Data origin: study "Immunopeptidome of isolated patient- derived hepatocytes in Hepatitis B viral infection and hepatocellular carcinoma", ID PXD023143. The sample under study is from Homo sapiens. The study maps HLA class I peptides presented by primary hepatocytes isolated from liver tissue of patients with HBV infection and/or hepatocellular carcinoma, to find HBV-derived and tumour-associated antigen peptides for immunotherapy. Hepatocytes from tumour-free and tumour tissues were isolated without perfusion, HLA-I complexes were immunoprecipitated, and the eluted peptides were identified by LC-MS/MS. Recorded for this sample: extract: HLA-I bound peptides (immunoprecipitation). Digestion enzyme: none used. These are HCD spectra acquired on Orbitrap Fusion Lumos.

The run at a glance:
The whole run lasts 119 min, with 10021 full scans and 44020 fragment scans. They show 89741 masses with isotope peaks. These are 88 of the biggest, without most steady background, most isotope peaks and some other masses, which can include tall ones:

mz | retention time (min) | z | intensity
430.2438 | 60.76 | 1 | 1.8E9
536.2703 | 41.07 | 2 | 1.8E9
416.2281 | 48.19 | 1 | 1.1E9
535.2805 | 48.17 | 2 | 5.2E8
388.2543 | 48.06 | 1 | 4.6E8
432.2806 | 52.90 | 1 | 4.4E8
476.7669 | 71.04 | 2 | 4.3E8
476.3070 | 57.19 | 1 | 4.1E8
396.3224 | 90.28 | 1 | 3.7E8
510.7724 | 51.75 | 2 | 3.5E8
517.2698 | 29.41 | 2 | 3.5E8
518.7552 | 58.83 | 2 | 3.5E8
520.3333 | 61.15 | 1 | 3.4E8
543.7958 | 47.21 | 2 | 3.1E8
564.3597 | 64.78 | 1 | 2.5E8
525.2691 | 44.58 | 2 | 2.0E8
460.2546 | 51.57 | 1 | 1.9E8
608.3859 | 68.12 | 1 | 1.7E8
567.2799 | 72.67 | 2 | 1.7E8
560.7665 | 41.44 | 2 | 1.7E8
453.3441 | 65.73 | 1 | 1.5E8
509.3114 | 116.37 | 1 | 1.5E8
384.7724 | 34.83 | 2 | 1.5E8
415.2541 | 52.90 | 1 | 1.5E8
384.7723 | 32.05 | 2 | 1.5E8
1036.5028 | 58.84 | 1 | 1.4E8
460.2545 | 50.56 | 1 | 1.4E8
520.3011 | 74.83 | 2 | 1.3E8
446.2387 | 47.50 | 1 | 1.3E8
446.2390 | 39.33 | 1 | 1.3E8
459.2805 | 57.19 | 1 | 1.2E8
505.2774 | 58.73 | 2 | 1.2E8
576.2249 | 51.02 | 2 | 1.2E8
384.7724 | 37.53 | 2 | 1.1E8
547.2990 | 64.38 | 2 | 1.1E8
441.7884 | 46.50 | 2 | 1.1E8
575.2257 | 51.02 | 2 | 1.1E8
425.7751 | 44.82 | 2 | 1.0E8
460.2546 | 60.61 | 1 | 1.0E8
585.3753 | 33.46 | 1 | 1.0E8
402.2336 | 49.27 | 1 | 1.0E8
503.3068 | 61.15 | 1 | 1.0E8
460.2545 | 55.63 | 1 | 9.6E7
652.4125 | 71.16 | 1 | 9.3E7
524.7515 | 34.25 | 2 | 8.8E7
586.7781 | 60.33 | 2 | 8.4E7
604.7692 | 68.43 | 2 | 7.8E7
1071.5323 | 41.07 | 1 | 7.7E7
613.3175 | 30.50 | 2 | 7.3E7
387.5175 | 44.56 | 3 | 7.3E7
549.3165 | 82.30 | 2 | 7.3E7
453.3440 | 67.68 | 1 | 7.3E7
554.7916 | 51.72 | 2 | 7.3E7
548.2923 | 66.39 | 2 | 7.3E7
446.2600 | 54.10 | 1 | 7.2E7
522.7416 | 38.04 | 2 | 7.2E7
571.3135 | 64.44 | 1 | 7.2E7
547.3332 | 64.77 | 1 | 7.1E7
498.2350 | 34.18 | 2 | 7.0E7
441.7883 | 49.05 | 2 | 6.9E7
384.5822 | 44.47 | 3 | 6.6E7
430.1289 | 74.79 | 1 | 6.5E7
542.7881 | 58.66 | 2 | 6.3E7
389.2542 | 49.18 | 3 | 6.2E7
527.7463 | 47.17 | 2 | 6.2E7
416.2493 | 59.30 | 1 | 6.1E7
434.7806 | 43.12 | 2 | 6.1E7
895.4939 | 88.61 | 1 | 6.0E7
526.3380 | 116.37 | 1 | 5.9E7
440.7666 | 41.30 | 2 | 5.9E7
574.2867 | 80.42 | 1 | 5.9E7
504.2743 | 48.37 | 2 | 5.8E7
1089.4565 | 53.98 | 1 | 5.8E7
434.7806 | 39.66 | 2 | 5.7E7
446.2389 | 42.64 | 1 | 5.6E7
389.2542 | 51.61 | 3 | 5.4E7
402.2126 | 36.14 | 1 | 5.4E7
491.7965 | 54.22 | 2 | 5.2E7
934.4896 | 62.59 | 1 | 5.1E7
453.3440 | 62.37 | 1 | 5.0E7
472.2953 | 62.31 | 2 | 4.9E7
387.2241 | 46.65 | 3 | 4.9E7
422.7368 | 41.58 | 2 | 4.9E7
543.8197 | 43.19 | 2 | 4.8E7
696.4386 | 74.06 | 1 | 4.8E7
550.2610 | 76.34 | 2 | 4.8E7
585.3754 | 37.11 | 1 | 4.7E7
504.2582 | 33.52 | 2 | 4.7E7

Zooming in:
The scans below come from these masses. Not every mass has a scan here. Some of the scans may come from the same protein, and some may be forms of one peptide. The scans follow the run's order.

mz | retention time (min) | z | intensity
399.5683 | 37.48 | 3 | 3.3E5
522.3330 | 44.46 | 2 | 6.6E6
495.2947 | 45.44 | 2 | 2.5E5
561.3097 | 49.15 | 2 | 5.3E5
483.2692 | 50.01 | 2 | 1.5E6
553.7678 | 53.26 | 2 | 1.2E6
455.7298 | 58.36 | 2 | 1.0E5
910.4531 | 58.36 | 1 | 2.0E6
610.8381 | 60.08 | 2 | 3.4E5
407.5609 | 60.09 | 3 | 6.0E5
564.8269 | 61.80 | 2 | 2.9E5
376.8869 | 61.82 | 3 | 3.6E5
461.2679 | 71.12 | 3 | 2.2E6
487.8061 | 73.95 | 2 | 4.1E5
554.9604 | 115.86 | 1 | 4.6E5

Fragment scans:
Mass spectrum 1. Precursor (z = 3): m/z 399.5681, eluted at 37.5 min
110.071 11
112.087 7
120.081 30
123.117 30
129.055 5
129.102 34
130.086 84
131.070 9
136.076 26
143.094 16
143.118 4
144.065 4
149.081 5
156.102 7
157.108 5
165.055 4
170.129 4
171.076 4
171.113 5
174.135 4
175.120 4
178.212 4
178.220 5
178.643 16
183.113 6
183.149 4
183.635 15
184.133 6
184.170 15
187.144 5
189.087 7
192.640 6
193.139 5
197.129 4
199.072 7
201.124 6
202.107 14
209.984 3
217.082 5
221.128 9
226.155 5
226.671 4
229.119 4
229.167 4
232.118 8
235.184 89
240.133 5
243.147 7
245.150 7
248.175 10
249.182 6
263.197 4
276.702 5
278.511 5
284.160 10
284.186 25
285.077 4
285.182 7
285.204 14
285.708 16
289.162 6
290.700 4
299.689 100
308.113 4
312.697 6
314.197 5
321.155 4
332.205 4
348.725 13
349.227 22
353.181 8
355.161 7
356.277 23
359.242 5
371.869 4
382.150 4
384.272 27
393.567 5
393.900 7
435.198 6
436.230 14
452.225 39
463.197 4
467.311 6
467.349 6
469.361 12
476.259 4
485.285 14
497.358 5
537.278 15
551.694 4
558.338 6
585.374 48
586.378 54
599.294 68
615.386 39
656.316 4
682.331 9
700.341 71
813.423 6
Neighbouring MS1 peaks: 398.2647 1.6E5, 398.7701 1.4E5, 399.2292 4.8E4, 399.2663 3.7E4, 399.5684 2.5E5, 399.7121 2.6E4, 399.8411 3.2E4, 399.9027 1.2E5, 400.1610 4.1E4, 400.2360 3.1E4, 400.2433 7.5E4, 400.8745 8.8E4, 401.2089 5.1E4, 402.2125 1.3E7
Peak annotations:
m/z 452.23: y3 +NRY
m/z 599.29: y4 +F
m/z 700.34: y5 +T
m/z 813.42: y6 +I
m/z 285.20: b2 +RK
m/z 384.27: b3 +V
m/z 192.64: b3^2
m/z 497.36: b4 +I
m/z 249.18: b4^2
m/z 321.16: y2-NH3
m/z 435.20: y3-NH3
m/z 682.33: y5-H2O
m/z 183.64: b3-H2O^2
m/z 290.70: b5-H2O^2
m/z 356.28: a3
m/z 469.36: a4
m/z 393.57: precursor-H2O^3
m/z 112.09: immonium R-NH3
m/z 120.08: immonium F
m/z 136.08: immonium Y
Candidate peptides:
#1 RKVITFNRY, secure, 99%

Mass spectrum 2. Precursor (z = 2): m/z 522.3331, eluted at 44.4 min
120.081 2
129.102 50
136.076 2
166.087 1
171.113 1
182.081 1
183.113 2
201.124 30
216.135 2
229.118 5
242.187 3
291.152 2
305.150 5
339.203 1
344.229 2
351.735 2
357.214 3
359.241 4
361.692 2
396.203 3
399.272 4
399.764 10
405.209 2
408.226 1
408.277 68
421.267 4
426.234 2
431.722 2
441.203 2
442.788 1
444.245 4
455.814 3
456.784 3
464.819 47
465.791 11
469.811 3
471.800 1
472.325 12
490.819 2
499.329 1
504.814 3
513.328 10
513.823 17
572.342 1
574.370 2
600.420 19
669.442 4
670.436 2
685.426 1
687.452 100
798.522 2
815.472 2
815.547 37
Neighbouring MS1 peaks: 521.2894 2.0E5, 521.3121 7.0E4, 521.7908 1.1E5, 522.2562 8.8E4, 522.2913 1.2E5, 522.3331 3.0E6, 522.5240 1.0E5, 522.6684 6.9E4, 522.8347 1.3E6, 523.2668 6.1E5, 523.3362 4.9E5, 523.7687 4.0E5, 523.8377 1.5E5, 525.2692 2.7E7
Peak annotations:
m/z 359.24: y3 +RAL
m/z 472.33: y4 +I
m/z 600.42: y5 +K
m/z 687.45: y6 +S
m/z 344.23: y6^2
m/z 815.55: y7 +K
m/z 408.28: y7^2
m/z 464.82: y8^2 +I
m/z 229.12: b2 +DI
m/z 357.21: b3 +K
m/z 444.25: b4 +S
m/z 572.34: b5 +K
m/z 685.43: b6 +I
m/z 421.27: b7^2 +R
m/z 456.78: b8^2 +A
m/z 669.44: y6-H2O
m/z 798.52: y7-NH3
m/z 399.27: y7-H2O^2
m/z 399.76: y7-NH3^2
m/z 455.81: y8-H2O^2
m/z 339.20: b3-H2O
m/z 426.23: b4-H2O
m/z 201.12: a2
m/z 513.33: precursor-H2O^2
m/z 513.82: precursor-NH3^2
m/z 216.14: internal KS
m/z 242.19: internal IK
Candidate peptides:
#1 DIKSKIRAL, secure, 99%

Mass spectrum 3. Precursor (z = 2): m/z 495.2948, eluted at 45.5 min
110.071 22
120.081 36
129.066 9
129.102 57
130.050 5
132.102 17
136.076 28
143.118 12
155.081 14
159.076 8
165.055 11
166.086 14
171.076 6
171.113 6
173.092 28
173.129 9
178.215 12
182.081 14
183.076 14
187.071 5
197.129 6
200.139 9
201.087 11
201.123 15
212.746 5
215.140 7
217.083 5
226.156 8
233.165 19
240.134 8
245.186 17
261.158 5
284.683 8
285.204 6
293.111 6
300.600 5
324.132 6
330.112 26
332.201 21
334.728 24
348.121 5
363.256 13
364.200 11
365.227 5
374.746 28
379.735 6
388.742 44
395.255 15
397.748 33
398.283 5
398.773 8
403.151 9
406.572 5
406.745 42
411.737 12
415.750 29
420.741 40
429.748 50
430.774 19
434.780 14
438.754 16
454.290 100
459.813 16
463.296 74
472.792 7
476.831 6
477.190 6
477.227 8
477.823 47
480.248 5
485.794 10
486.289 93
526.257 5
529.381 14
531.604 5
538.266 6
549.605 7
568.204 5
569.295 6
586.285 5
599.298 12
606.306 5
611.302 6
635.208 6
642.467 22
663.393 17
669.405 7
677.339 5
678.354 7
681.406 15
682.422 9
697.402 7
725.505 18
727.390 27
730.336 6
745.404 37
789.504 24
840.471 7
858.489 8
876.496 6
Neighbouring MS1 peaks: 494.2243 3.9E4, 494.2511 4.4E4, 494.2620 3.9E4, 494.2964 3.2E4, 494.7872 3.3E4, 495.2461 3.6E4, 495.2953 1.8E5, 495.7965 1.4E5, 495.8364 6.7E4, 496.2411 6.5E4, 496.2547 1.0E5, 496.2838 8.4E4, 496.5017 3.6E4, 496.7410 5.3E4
Peak annotations:
m/z 132.10: y1 +L
m/z 245.19: y2 +I
m/z 529.38: y4 +RK
m/z 642.47: y5 +L
m/z 789.50: y6 +M(+15.99)
m/z 395.26: y6^2
m/z 430.77: y7^2 +A
m/z 201.09: b2 +EA
m/z 348.12: b3 +M(+15.99)
m/z 745.40: b6 +LRK
m/z 858.49: b7 +I
m/z 429.75: b7^2
m/z 725.51: y6-CH4SO
m/z 363.26: y6-CH4SO^2
m/z 398.77: y7-CH4SO^2
m/z 183.08: b2-H2O
m/z 330.11: b3-H2O
m/z 599.30: b5-H2O
m/z 681.41: b6-CH4SO
m/z 727.39: b6-H2O
m/z 364.20: b6-H2O^2
m/z 840.47: b7-H2O
m/z 420.74: b7-H2O^2
m/z 173.09: a2
m/z 463.30: precursor-CH4SO^2
m/z 486.29: precursor-H2O^2
Candidate peptides:
#1 EAM(+15.99)LRKIL, secure, 99%

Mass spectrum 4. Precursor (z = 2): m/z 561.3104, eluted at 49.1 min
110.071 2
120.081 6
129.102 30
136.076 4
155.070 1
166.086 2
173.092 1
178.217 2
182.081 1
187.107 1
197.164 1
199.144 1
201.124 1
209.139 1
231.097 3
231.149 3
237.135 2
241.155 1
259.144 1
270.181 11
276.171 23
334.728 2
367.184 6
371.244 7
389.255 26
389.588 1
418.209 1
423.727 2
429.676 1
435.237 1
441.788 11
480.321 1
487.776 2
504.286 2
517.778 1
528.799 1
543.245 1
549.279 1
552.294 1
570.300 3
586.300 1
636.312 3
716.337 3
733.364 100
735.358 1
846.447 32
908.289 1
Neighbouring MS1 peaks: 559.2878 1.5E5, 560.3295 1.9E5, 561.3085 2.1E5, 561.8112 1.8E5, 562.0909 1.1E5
Peak annotations:
m/z 182.08: y1 +Y
m/z 435.24: y3 +PR
m/z 549.28: y4 +N
m/z 636.31: y5 +S
m/z 733.36: y6 +P
m/z 367.18: y6^2
m/z 846.45: y7 +I
m/z 423.73: y7^2
m/z 487.78: y8^2 +K
m/z 276.17: b2 +FK
m/z 389.26: b3 +I
m/z 418.21: y3-NH3
m/z 716.34: y6-NH3
m/z 259.14: b2-NH3
m/z 371.24: b3-H2O
m/z 552.29: internal PSNPR
m/z 120.08: immonium F
m/z 136.08: immonium Y
Candidate peptides:
#1 FKIPSNPRY, secure, 99%

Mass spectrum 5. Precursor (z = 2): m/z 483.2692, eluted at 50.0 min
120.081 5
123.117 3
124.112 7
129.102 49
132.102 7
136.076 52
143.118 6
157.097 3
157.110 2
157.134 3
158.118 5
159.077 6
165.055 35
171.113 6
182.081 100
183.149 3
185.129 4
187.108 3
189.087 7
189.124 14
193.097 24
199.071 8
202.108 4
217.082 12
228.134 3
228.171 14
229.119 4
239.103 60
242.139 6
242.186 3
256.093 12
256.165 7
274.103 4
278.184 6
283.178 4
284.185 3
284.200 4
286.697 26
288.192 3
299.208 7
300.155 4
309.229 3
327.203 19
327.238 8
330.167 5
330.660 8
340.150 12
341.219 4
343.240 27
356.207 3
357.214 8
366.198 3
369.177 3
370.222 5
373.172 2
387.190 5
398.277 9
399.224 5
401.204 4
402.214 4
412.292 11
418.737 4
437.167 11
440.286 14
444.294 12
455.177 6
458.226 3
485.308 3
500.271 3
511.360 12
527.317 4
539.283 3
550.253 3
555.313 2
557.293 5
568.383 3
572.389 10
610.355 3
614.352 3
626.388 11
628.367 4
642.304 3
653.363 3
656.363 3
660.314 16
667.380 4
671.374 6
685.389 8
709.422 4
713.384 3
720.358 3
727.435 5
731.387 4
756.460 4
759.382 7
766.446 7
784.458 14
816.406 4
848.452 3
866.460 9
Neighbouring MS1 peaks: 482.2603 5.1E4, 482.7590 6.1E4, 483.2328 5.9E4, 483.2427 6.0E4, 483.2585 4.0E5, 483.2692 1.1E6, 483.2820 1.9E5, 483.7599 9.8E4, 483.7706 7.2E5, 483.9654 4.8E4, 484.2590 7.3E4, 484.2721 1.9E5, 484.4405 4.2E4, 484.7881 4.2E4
Peak annotations:
m/z 182.08: y1 +Y
m/z 239.10: y2 +G
m/z 340.15: y3 +T
m/z 455.18: y4 +D
m/z 866.46: y8
m/z 228.17: b2 +VK
m/z 327.24: b3 +V
m/z 398.28: b4 +A
m/z 511.36: b5 +I
m/z 626.39: b6 +D
m/z 727.44: b7 +T
m/z 784.46: b8 +G
m/z 437.17: y4-H2O
m/z 550.25: y5-H2O
m/z 720.36: y7-H2O
m/z 848.45: y8-H2O
m/z 309.23: b3-H2O
m/z 709.42: b7-H2O
m/z 766.45: b8-H2O
m/z 756.46: a8
m/z 256.09: internal DTG-H2O
m/z 274.10: internal DTG
m/z 299.21: internal KVA
m/z 300.16: internal AID
m/z 330.17: internal IDT
m/z 387.19: internal IDTG
m/z 399.22: internal VAID
m/z 401.20: internal AIDT
m/z 412.29: internal KVAI
m/z 136.08: immonium Y
Candidate peptides:
#1 VKVAIDTGY, secure, 99%

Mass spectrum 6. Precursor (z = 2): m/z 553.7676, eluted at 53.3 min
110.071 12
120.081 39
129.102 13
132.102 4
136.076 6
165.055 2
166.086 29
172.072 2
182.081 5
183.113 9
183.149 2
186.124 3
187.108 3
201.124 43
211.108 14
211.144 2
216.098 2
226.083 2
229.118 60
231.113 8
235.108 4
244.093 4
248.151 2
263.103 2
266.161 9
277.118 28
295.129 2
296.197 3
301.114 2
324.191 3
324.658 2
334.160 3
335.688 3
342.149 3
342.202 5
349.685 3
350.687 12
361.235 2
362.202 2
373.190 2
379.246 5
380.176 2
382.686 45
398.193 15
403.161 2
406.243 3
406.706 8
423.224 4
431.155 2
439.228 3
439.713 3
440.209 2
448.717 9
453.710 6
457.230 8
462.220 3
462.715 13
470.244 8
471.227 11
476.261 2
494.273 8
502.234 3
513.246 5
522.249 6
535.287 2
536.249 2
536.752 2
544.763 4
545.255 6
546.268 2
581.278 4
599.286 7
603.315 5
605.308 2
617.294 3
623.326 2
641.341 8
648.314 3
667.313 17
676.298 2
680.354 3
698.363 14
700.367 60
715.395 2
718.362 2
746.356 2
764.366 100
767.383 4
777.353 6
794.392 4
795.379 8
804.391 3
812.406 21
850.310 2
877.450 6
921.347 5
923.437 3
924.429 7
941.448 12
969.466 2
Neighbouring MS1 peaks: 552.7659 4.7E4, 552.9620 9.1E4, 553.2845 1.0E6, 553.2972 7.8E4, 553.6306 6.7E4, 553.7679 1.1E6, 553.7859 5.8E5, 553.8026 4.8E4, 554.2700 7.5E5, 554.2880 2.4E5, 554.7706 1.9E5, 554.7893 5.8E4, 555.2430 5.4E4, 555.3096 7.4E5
Peak annotations:
m/z 166.09: y1 +F
m/z 295.13: y2 +E
m/z 969.47: y8
m/z 266.16: b2 +HK
m/z 379.25: b3 +I
m/z 494.27: b4 +D
m/z 641.34: b5 +F
m/z 698.36: b6 +G
m/z 349.69: b6^2
m/z 812.41: b7 +N
m/z 406.71: b7^2
m/z 941.45: b8 +E
m/z 471.23: b8^2
m/z 277.12: y2-H2O
m/z 248.15: b2-H2O
m/z 361.24: b3-H2O
m/z 476.26: b4-H2O
m/z 623.33: b5-H2O
m/z 680.35: b6-H2O
m/z 794.39: b7-H2O
m/z 795.38: b7-NH3
m/z 398.19: b7-NH3^2
m/z 923.44: b8-H2O
m/z 924.43: b8-NH3
m/z 462.22: b8-H2O^2
m/z 462.72: b8-NH3^2
m/z 544.76: precursor-H2O^2
m/z 545.26: precursor-NH3^2
m/z 301.11: internal GNE
m/z 110.07: immonium H
m/z 120.08: immonium F
Candidate peptides:
#1 HKIDFGNEF, secure, 99%
Another precursor seems to contribute: EVIPPM(+15.99)KEF/2 at m/z 553.28, with b2 229.12, b3 342.20, y3 423.22, y5 667.31, y6 764.37, y7 877.45

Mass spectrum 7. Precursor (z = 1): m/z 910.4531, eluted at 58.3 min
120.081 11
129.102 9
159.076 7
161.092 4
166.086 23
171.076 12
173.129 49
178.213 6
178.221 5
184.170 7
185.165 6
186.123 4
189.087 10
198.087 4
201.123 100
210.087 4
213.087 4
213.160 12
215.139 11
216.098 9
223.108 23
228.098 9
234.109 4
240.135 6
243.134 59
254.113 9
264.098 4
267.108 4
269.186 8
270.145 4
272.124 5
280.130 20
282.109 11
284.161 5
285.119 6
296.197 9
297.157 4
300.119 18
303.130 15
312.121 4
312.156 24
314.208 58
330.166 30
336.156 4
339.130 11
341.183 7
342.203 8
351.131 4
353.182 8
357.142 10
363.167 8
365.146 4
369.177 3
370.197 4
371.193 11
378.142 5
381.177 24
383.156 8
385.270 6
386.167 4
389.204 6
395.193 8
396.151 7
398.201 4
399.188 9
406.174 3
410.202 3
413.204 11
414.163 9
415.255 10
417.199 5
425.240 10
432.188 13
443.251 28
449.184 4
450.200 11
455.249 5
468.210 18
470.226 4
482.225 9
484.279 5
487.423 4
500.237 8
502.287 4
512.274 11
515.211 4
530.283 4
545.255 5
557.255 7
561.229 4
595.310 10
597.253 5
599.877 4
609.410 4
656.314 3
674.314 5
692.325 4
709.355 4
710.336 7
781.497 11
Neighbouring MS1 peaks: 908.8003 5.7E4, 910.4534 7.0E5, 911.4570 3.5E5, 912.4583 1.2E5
Peak annotations:
m/z 166.09: y1 +F
m/z 223.11: y2 +G
m/z 280.13: y3 +G
m/z 381.18: y4 +T
m/z 468.21: y5 +S
m/z 597.25: y6 +E
m/z 710.34: y7 +I
m/z 201.12: b2 +TV
m/z 314.21: b3 +I
m/z 443.25: b4 +E
m/z 530.28: b5 +S
m/z 363.17: y4-H2O
m/z 450.20: y5-H2O
m/z 692.33: y7-H2O
m/z 425.24: b4-H2O
m/z 512.27: b5-H2O
m/z 173.13: a2
m/z 415.26: a4
m/z 502.29: a5
m/z 198.09: internal TGG-H2O
m/z 216.10: internal TGG
m/z 303.13: internal STGG
m/z 312.16: internal IES-H2O
m/z 330.17: internal IES
m/z 342.20: internal VIE
m/z 120.08: immonium F
Candidate peptides:
#1 TVIESTGGF, secure, 99%

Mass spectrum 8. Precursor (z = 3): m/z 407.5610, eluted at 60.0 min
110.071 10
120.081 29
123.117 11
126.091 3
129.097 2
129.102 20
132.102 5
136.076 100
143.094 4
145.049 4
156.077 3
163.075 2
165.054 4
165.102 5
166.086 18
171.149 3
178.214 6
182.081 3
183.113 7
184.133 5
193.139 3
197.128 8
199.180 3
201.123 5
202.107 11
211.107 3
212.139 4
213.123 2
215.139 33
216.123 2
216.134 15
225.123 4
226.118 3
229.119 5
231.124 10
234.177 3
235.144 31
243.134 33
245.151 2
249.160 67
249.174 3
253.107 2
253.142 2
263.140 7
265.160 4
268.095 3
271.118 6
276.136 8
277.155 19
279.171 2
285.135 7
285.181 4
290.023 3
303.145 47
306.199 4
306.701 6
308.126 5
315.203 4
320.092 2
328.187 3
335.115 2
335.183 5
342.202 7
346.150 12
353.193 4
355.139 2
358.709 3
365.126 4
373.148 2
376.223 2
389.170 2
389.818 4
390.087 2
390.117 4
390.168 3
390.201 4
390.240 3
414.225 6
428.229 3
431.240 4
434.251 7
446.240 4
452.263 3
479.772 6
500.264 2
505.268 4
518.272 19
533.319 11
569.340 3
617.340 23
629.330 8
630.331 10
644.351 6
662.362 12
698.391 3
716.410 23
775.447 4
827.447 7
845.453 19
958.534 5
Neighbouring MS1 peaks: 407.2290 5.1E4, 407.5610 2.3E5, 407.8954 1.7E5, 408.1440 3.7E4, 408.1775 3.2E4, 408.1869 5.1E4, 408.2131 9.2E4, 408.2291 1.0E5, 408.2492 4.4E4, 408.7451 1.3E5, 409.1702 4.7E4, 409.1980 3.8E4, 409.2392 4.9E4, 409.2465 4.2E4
Peak annotations:
m/z 166.09: y1 +F
m/z 303.15: y2 +H
m/z 431.24: y3 +K
m/z 216.12: y3^2
m/z 518.27: y4 +S
m/z 617.34: y5 +V
m/z 716.41: y6 +V
m/z 358.71: y6^2
m/z 845.45: y7 +E
m/z 958.53: y8 +L
m/z 479.77: y8^2
m/z 263.14: b2 +VY
m/z 376.22: b3 +L
m/z 505.27: b4 +E
m/z 285.14: y2-H2O
m/z 500.26: y4-H2O
m/z 827.45: y7-H2O
m/z 414.23: y7-H2O^2
m/z 235.14: a2
m/z 201.12: internal EV-CO
m/z 211.11: internal EV-H2O
m/z 215.14: internal LE-CO
m/z 216.13: internal SK
m/z 225.12: internal LE-H2O
m/z 229.12: internal EV
m/z 243.13: internal LE
m/z 249.16: internal YL-CO
m/z 277.16: internal YL
m/z 315.20: internal VSK
m/z 328.19: internal EVV
m/z 335.18: internal SKH-H2O
m/z 342.20: internal LEV
m/z 353.19: internal SKH
m/z 452.26: internal VSKH
m/z 110.07: immonium H
m/z 120.08: immonium F
m/z 136.08: immonium Y
Candidate peptides:
#1 VYLEVVSKHF, secure, 99%

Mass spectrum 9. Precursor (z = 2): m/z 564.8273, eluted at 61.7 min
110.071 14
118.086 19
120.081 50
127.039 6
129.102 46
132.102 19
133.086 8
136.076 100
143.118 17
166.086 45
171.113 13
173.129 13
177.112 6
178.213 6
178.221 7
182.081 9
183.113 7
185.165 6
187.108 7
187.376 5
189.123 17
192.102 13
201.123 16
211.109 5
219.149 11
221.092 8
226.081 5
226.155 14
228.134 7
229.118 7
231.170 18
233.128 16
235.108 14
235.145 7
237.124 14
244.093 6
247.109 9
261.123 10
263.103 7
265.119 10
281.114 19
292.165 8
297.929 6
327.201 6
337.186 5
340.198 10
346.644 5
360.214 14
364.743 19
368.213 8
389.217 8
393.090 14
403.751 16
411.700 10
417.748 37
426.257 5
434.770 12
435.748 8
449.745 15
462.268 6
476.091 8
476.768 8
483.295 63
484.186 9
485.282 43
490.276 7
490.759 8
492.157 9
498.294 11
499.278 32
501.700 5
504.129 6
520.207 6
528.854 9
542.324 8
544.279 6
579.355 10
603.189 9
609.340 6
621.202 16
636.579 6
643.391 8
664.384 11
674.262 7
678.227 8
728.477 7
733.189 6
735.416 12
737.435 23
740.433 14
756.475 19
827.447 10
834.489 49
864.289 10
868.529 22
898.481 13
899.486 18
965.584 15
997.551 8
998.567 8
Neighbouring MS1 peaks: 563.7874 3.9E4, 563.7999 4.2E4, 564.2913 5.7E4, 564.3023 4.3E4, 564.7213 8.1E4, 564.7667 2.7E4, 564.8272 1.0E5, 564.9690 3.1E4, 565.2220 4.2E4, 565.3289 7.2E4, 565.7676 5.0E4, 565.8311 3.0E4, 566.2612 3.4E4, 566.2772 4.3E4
Peak annotations:
m/z 132.10: y1 +L
m/z 231.17: y2 +V
m/z 740.43: y6
m/z 868.53: y7 +K
m/z 434.77: y7^2
m/z 965.58: y8 +P
m/z 483.30: y8^2
m/z 261.12: b2 +YP
m/z 389.22: b3 +K
m/z 664.38: b5 +FK
m/z 827.45: b6 +Y
m/z 898.48: b7 +A
m/z 449.75: b7^2
m/z 997.55: b8 +V
m/z 499.28: b8^2
m/z 426.26: y7-NH3^2
m/z 490.28: b8-H2O^2
m/z 233.13: a2
m/z 462.27: internal KYAV
m/z 735.42: internal PKFKYA
m/z 120.08: immonium F
m/z 136.08: immonium Y
Candidate peptides:
#1 YPKFKYAVL, secure, 99%

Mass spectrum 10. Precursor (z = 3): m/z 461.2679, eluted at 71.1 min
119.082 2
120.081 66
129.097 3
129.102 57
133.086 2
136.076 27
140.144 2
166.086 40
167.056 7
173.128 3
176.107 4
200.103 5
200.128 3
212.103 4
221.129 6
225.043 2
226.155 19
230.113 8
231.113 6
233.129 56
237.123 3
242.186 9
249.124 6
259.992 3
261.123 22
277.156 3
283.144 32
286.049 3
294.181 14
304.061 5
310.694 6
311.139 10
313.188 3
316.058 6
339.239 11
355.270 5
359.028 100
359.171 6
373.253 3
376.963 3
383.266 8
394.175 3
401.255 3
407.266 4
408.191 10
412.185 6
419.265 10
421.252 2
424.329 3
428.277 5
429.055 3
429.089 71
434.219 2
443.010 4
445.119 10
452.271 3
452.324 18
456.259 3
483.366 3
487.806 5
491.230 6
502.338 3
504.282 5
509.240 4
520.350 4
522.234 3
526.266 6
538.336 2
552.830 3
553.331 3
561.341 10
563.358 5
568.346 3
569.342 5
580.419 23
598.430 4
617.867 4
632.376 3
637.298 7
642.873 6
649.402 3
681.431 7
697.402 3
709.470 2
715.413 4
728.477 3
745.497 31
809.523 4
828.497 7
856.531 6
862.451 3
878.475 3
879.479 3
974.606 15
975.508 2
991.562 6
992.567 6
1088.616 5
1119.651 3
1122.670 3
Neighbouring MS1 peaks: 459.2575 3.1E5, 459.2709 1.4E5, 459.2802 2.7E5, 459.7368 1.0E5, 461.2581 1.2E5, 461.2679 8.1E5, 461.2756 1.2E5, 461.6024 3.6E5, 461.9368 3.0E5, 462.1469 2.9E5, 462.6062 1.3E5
Peak annotations:
m/z 166.09: y1 +F
m/z 294.18: y2 +K
m/z 407.27: y3 +L
m/z 520.35: y4 +L
m/z 745.50: y6 +PK
m/z 373.25: y6^2
m/z 974.61: y8 +TQ
m/z 487.81: y8^2
m/z 561.34: y9^2 +F
m/z 642.87: y10^2 +Y
m/z 261.12: b2 +PY
m/z 408.19: b3 +F
m/z 509.24: b4 +T
m/z 637.30: b5 +Q
m/z 862.45: b7 +PK
m/z 1088.62: b9 +LL
m/z 277.16: y2-NH3
m/z 502.34: y4-H2O
m/z 728.48: y6-NH3
m/z 856.53: y7-NH3
m/z 552.83: y9-NH3^2
m/z 491.23: b4-H2O
m/z 233.13: a2
m/z 339.24: internal PKL
m/z 355.27: internal KLL
m/z 394.18: internal YFT-H2O
m/z 412.19: internal YFT
m/z 452.32: internal PKLL
m/z 483.37: internal KLLK
m/z 580.42: internal PKLLK
m/z 120.08: immonium F
m/z 136.08: immonium Y
m/z 553.33: y9-NH3^2 M+1
Candidate peptides:
#1 PYFTQPKLLKF, secure, 99%

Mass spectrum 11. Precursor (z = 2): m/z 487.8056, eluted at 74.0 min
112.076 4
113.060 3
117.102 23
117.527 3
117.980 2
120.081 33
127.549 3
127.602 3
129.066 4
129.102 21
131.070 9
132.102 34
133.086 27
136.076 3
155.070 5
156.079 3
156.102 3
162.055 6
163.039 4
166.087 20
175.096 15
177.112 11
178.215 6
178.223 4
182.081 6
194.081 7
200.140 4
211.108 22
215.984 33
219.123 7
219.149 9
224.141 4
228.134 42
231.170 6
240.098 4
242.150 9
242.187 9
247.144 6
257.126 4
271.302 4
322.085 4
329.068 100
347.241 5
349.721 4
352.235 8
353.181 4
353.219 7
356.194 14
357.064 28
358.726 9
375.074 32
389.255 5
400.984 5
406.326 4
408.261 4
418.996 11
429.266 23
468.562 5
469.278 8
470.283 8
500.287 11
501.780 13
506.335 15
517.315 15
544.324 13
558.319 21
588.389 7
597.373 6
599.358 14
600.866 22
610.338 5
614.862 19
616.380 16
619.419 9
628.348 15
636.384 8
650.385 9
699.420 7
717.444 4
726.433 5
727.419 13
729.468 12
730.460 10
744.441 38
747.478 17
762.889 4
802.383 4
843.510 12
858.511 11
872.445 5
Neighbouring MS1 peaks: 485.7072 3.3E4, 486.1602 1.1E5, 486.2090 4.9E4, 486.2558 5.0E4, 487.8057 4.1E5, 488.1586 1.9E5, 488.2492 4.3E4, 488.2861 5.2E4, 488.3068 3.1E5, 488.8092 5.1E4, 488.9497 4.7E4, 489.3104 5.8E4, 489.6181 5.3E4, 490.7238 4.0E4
Peak annotations:
m/z 132.10: y1 +L
m/z 231.17: y2 +V
m/z 506.34: y4 +KF
m/z 619.42: y5 +L
m/z 747.48: y6 +Q
m/z 228.13: b2 +VQ
m/z 356.19: b3 +Q
m/z 469.28: b4 +L
m/z 597.37: b5 +K
m/z 744.44: b6 +F
m/z 843.51: b7 +V
m/z 858.51: y7-NH3
m/z 211.11: b2-NH3
m/z 726.43: b6-H2O
m/z 727.42: b6-NH3
m/z 200.14: a2
m/z 389.26: internal LKF
m/z 517.32: internal QLKF
m/z 120.08: immonium F
Candidate peptides:
#1 VQQLKFVL, secure, 99%

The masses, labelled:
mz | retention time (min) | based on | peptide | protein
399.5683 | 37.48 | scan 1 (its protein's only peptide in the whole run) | RKVITFNRY | HYOU1 (rests on one peptide)
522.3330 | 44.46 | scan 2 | DIKSKIRAL | HSPA4
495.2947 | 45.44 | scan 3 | EAM(+15.99)LRKIL | SPG11
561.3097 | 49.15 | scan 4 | FKIPSNPRY | C5
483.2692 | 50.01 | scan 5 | VKVAIDTGY | AKR1D1
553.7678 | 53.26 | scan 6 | HKIDFGNEF | DAPK1
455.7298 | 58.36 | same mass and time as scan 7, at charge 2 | TVIESTGGF | C5
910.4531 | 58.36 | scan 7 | TVIESTGGF | C5
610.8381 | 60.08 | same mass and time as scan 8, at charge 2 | VYLEVVSKHF | C5
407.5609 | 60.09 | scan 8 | VYLEVVSKHF | C5
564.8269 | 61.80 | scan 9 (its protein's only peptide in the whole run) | YPKFKYAVL | SEC11A (rests on one peptide)
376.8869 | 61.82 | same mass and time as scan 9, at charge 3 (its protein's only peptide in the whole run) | YPKFKYAVL | SEC11A (rests on one peptide)
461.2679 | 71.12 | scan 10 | PYFTQPKLLKF | AKR1D1
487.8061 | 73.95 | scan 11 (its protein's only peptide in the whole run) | VQQLKFVL | SKAP2 (rests on one peptide)
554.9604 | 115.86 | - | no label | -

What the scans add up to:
- Scans 4, 7 and 8: 3 peptides of Complement C5 (C5, P01031). These scans cover residues 102-111, 188-196 and 328-336 of its 1676 residues.
- Scans 5 and 10: 2 peptides of Aldo-keto reductase family 1 member D1 (AKR1D1, P51857). These scans cover residues 41-49 and 198-208 of its 326 residues.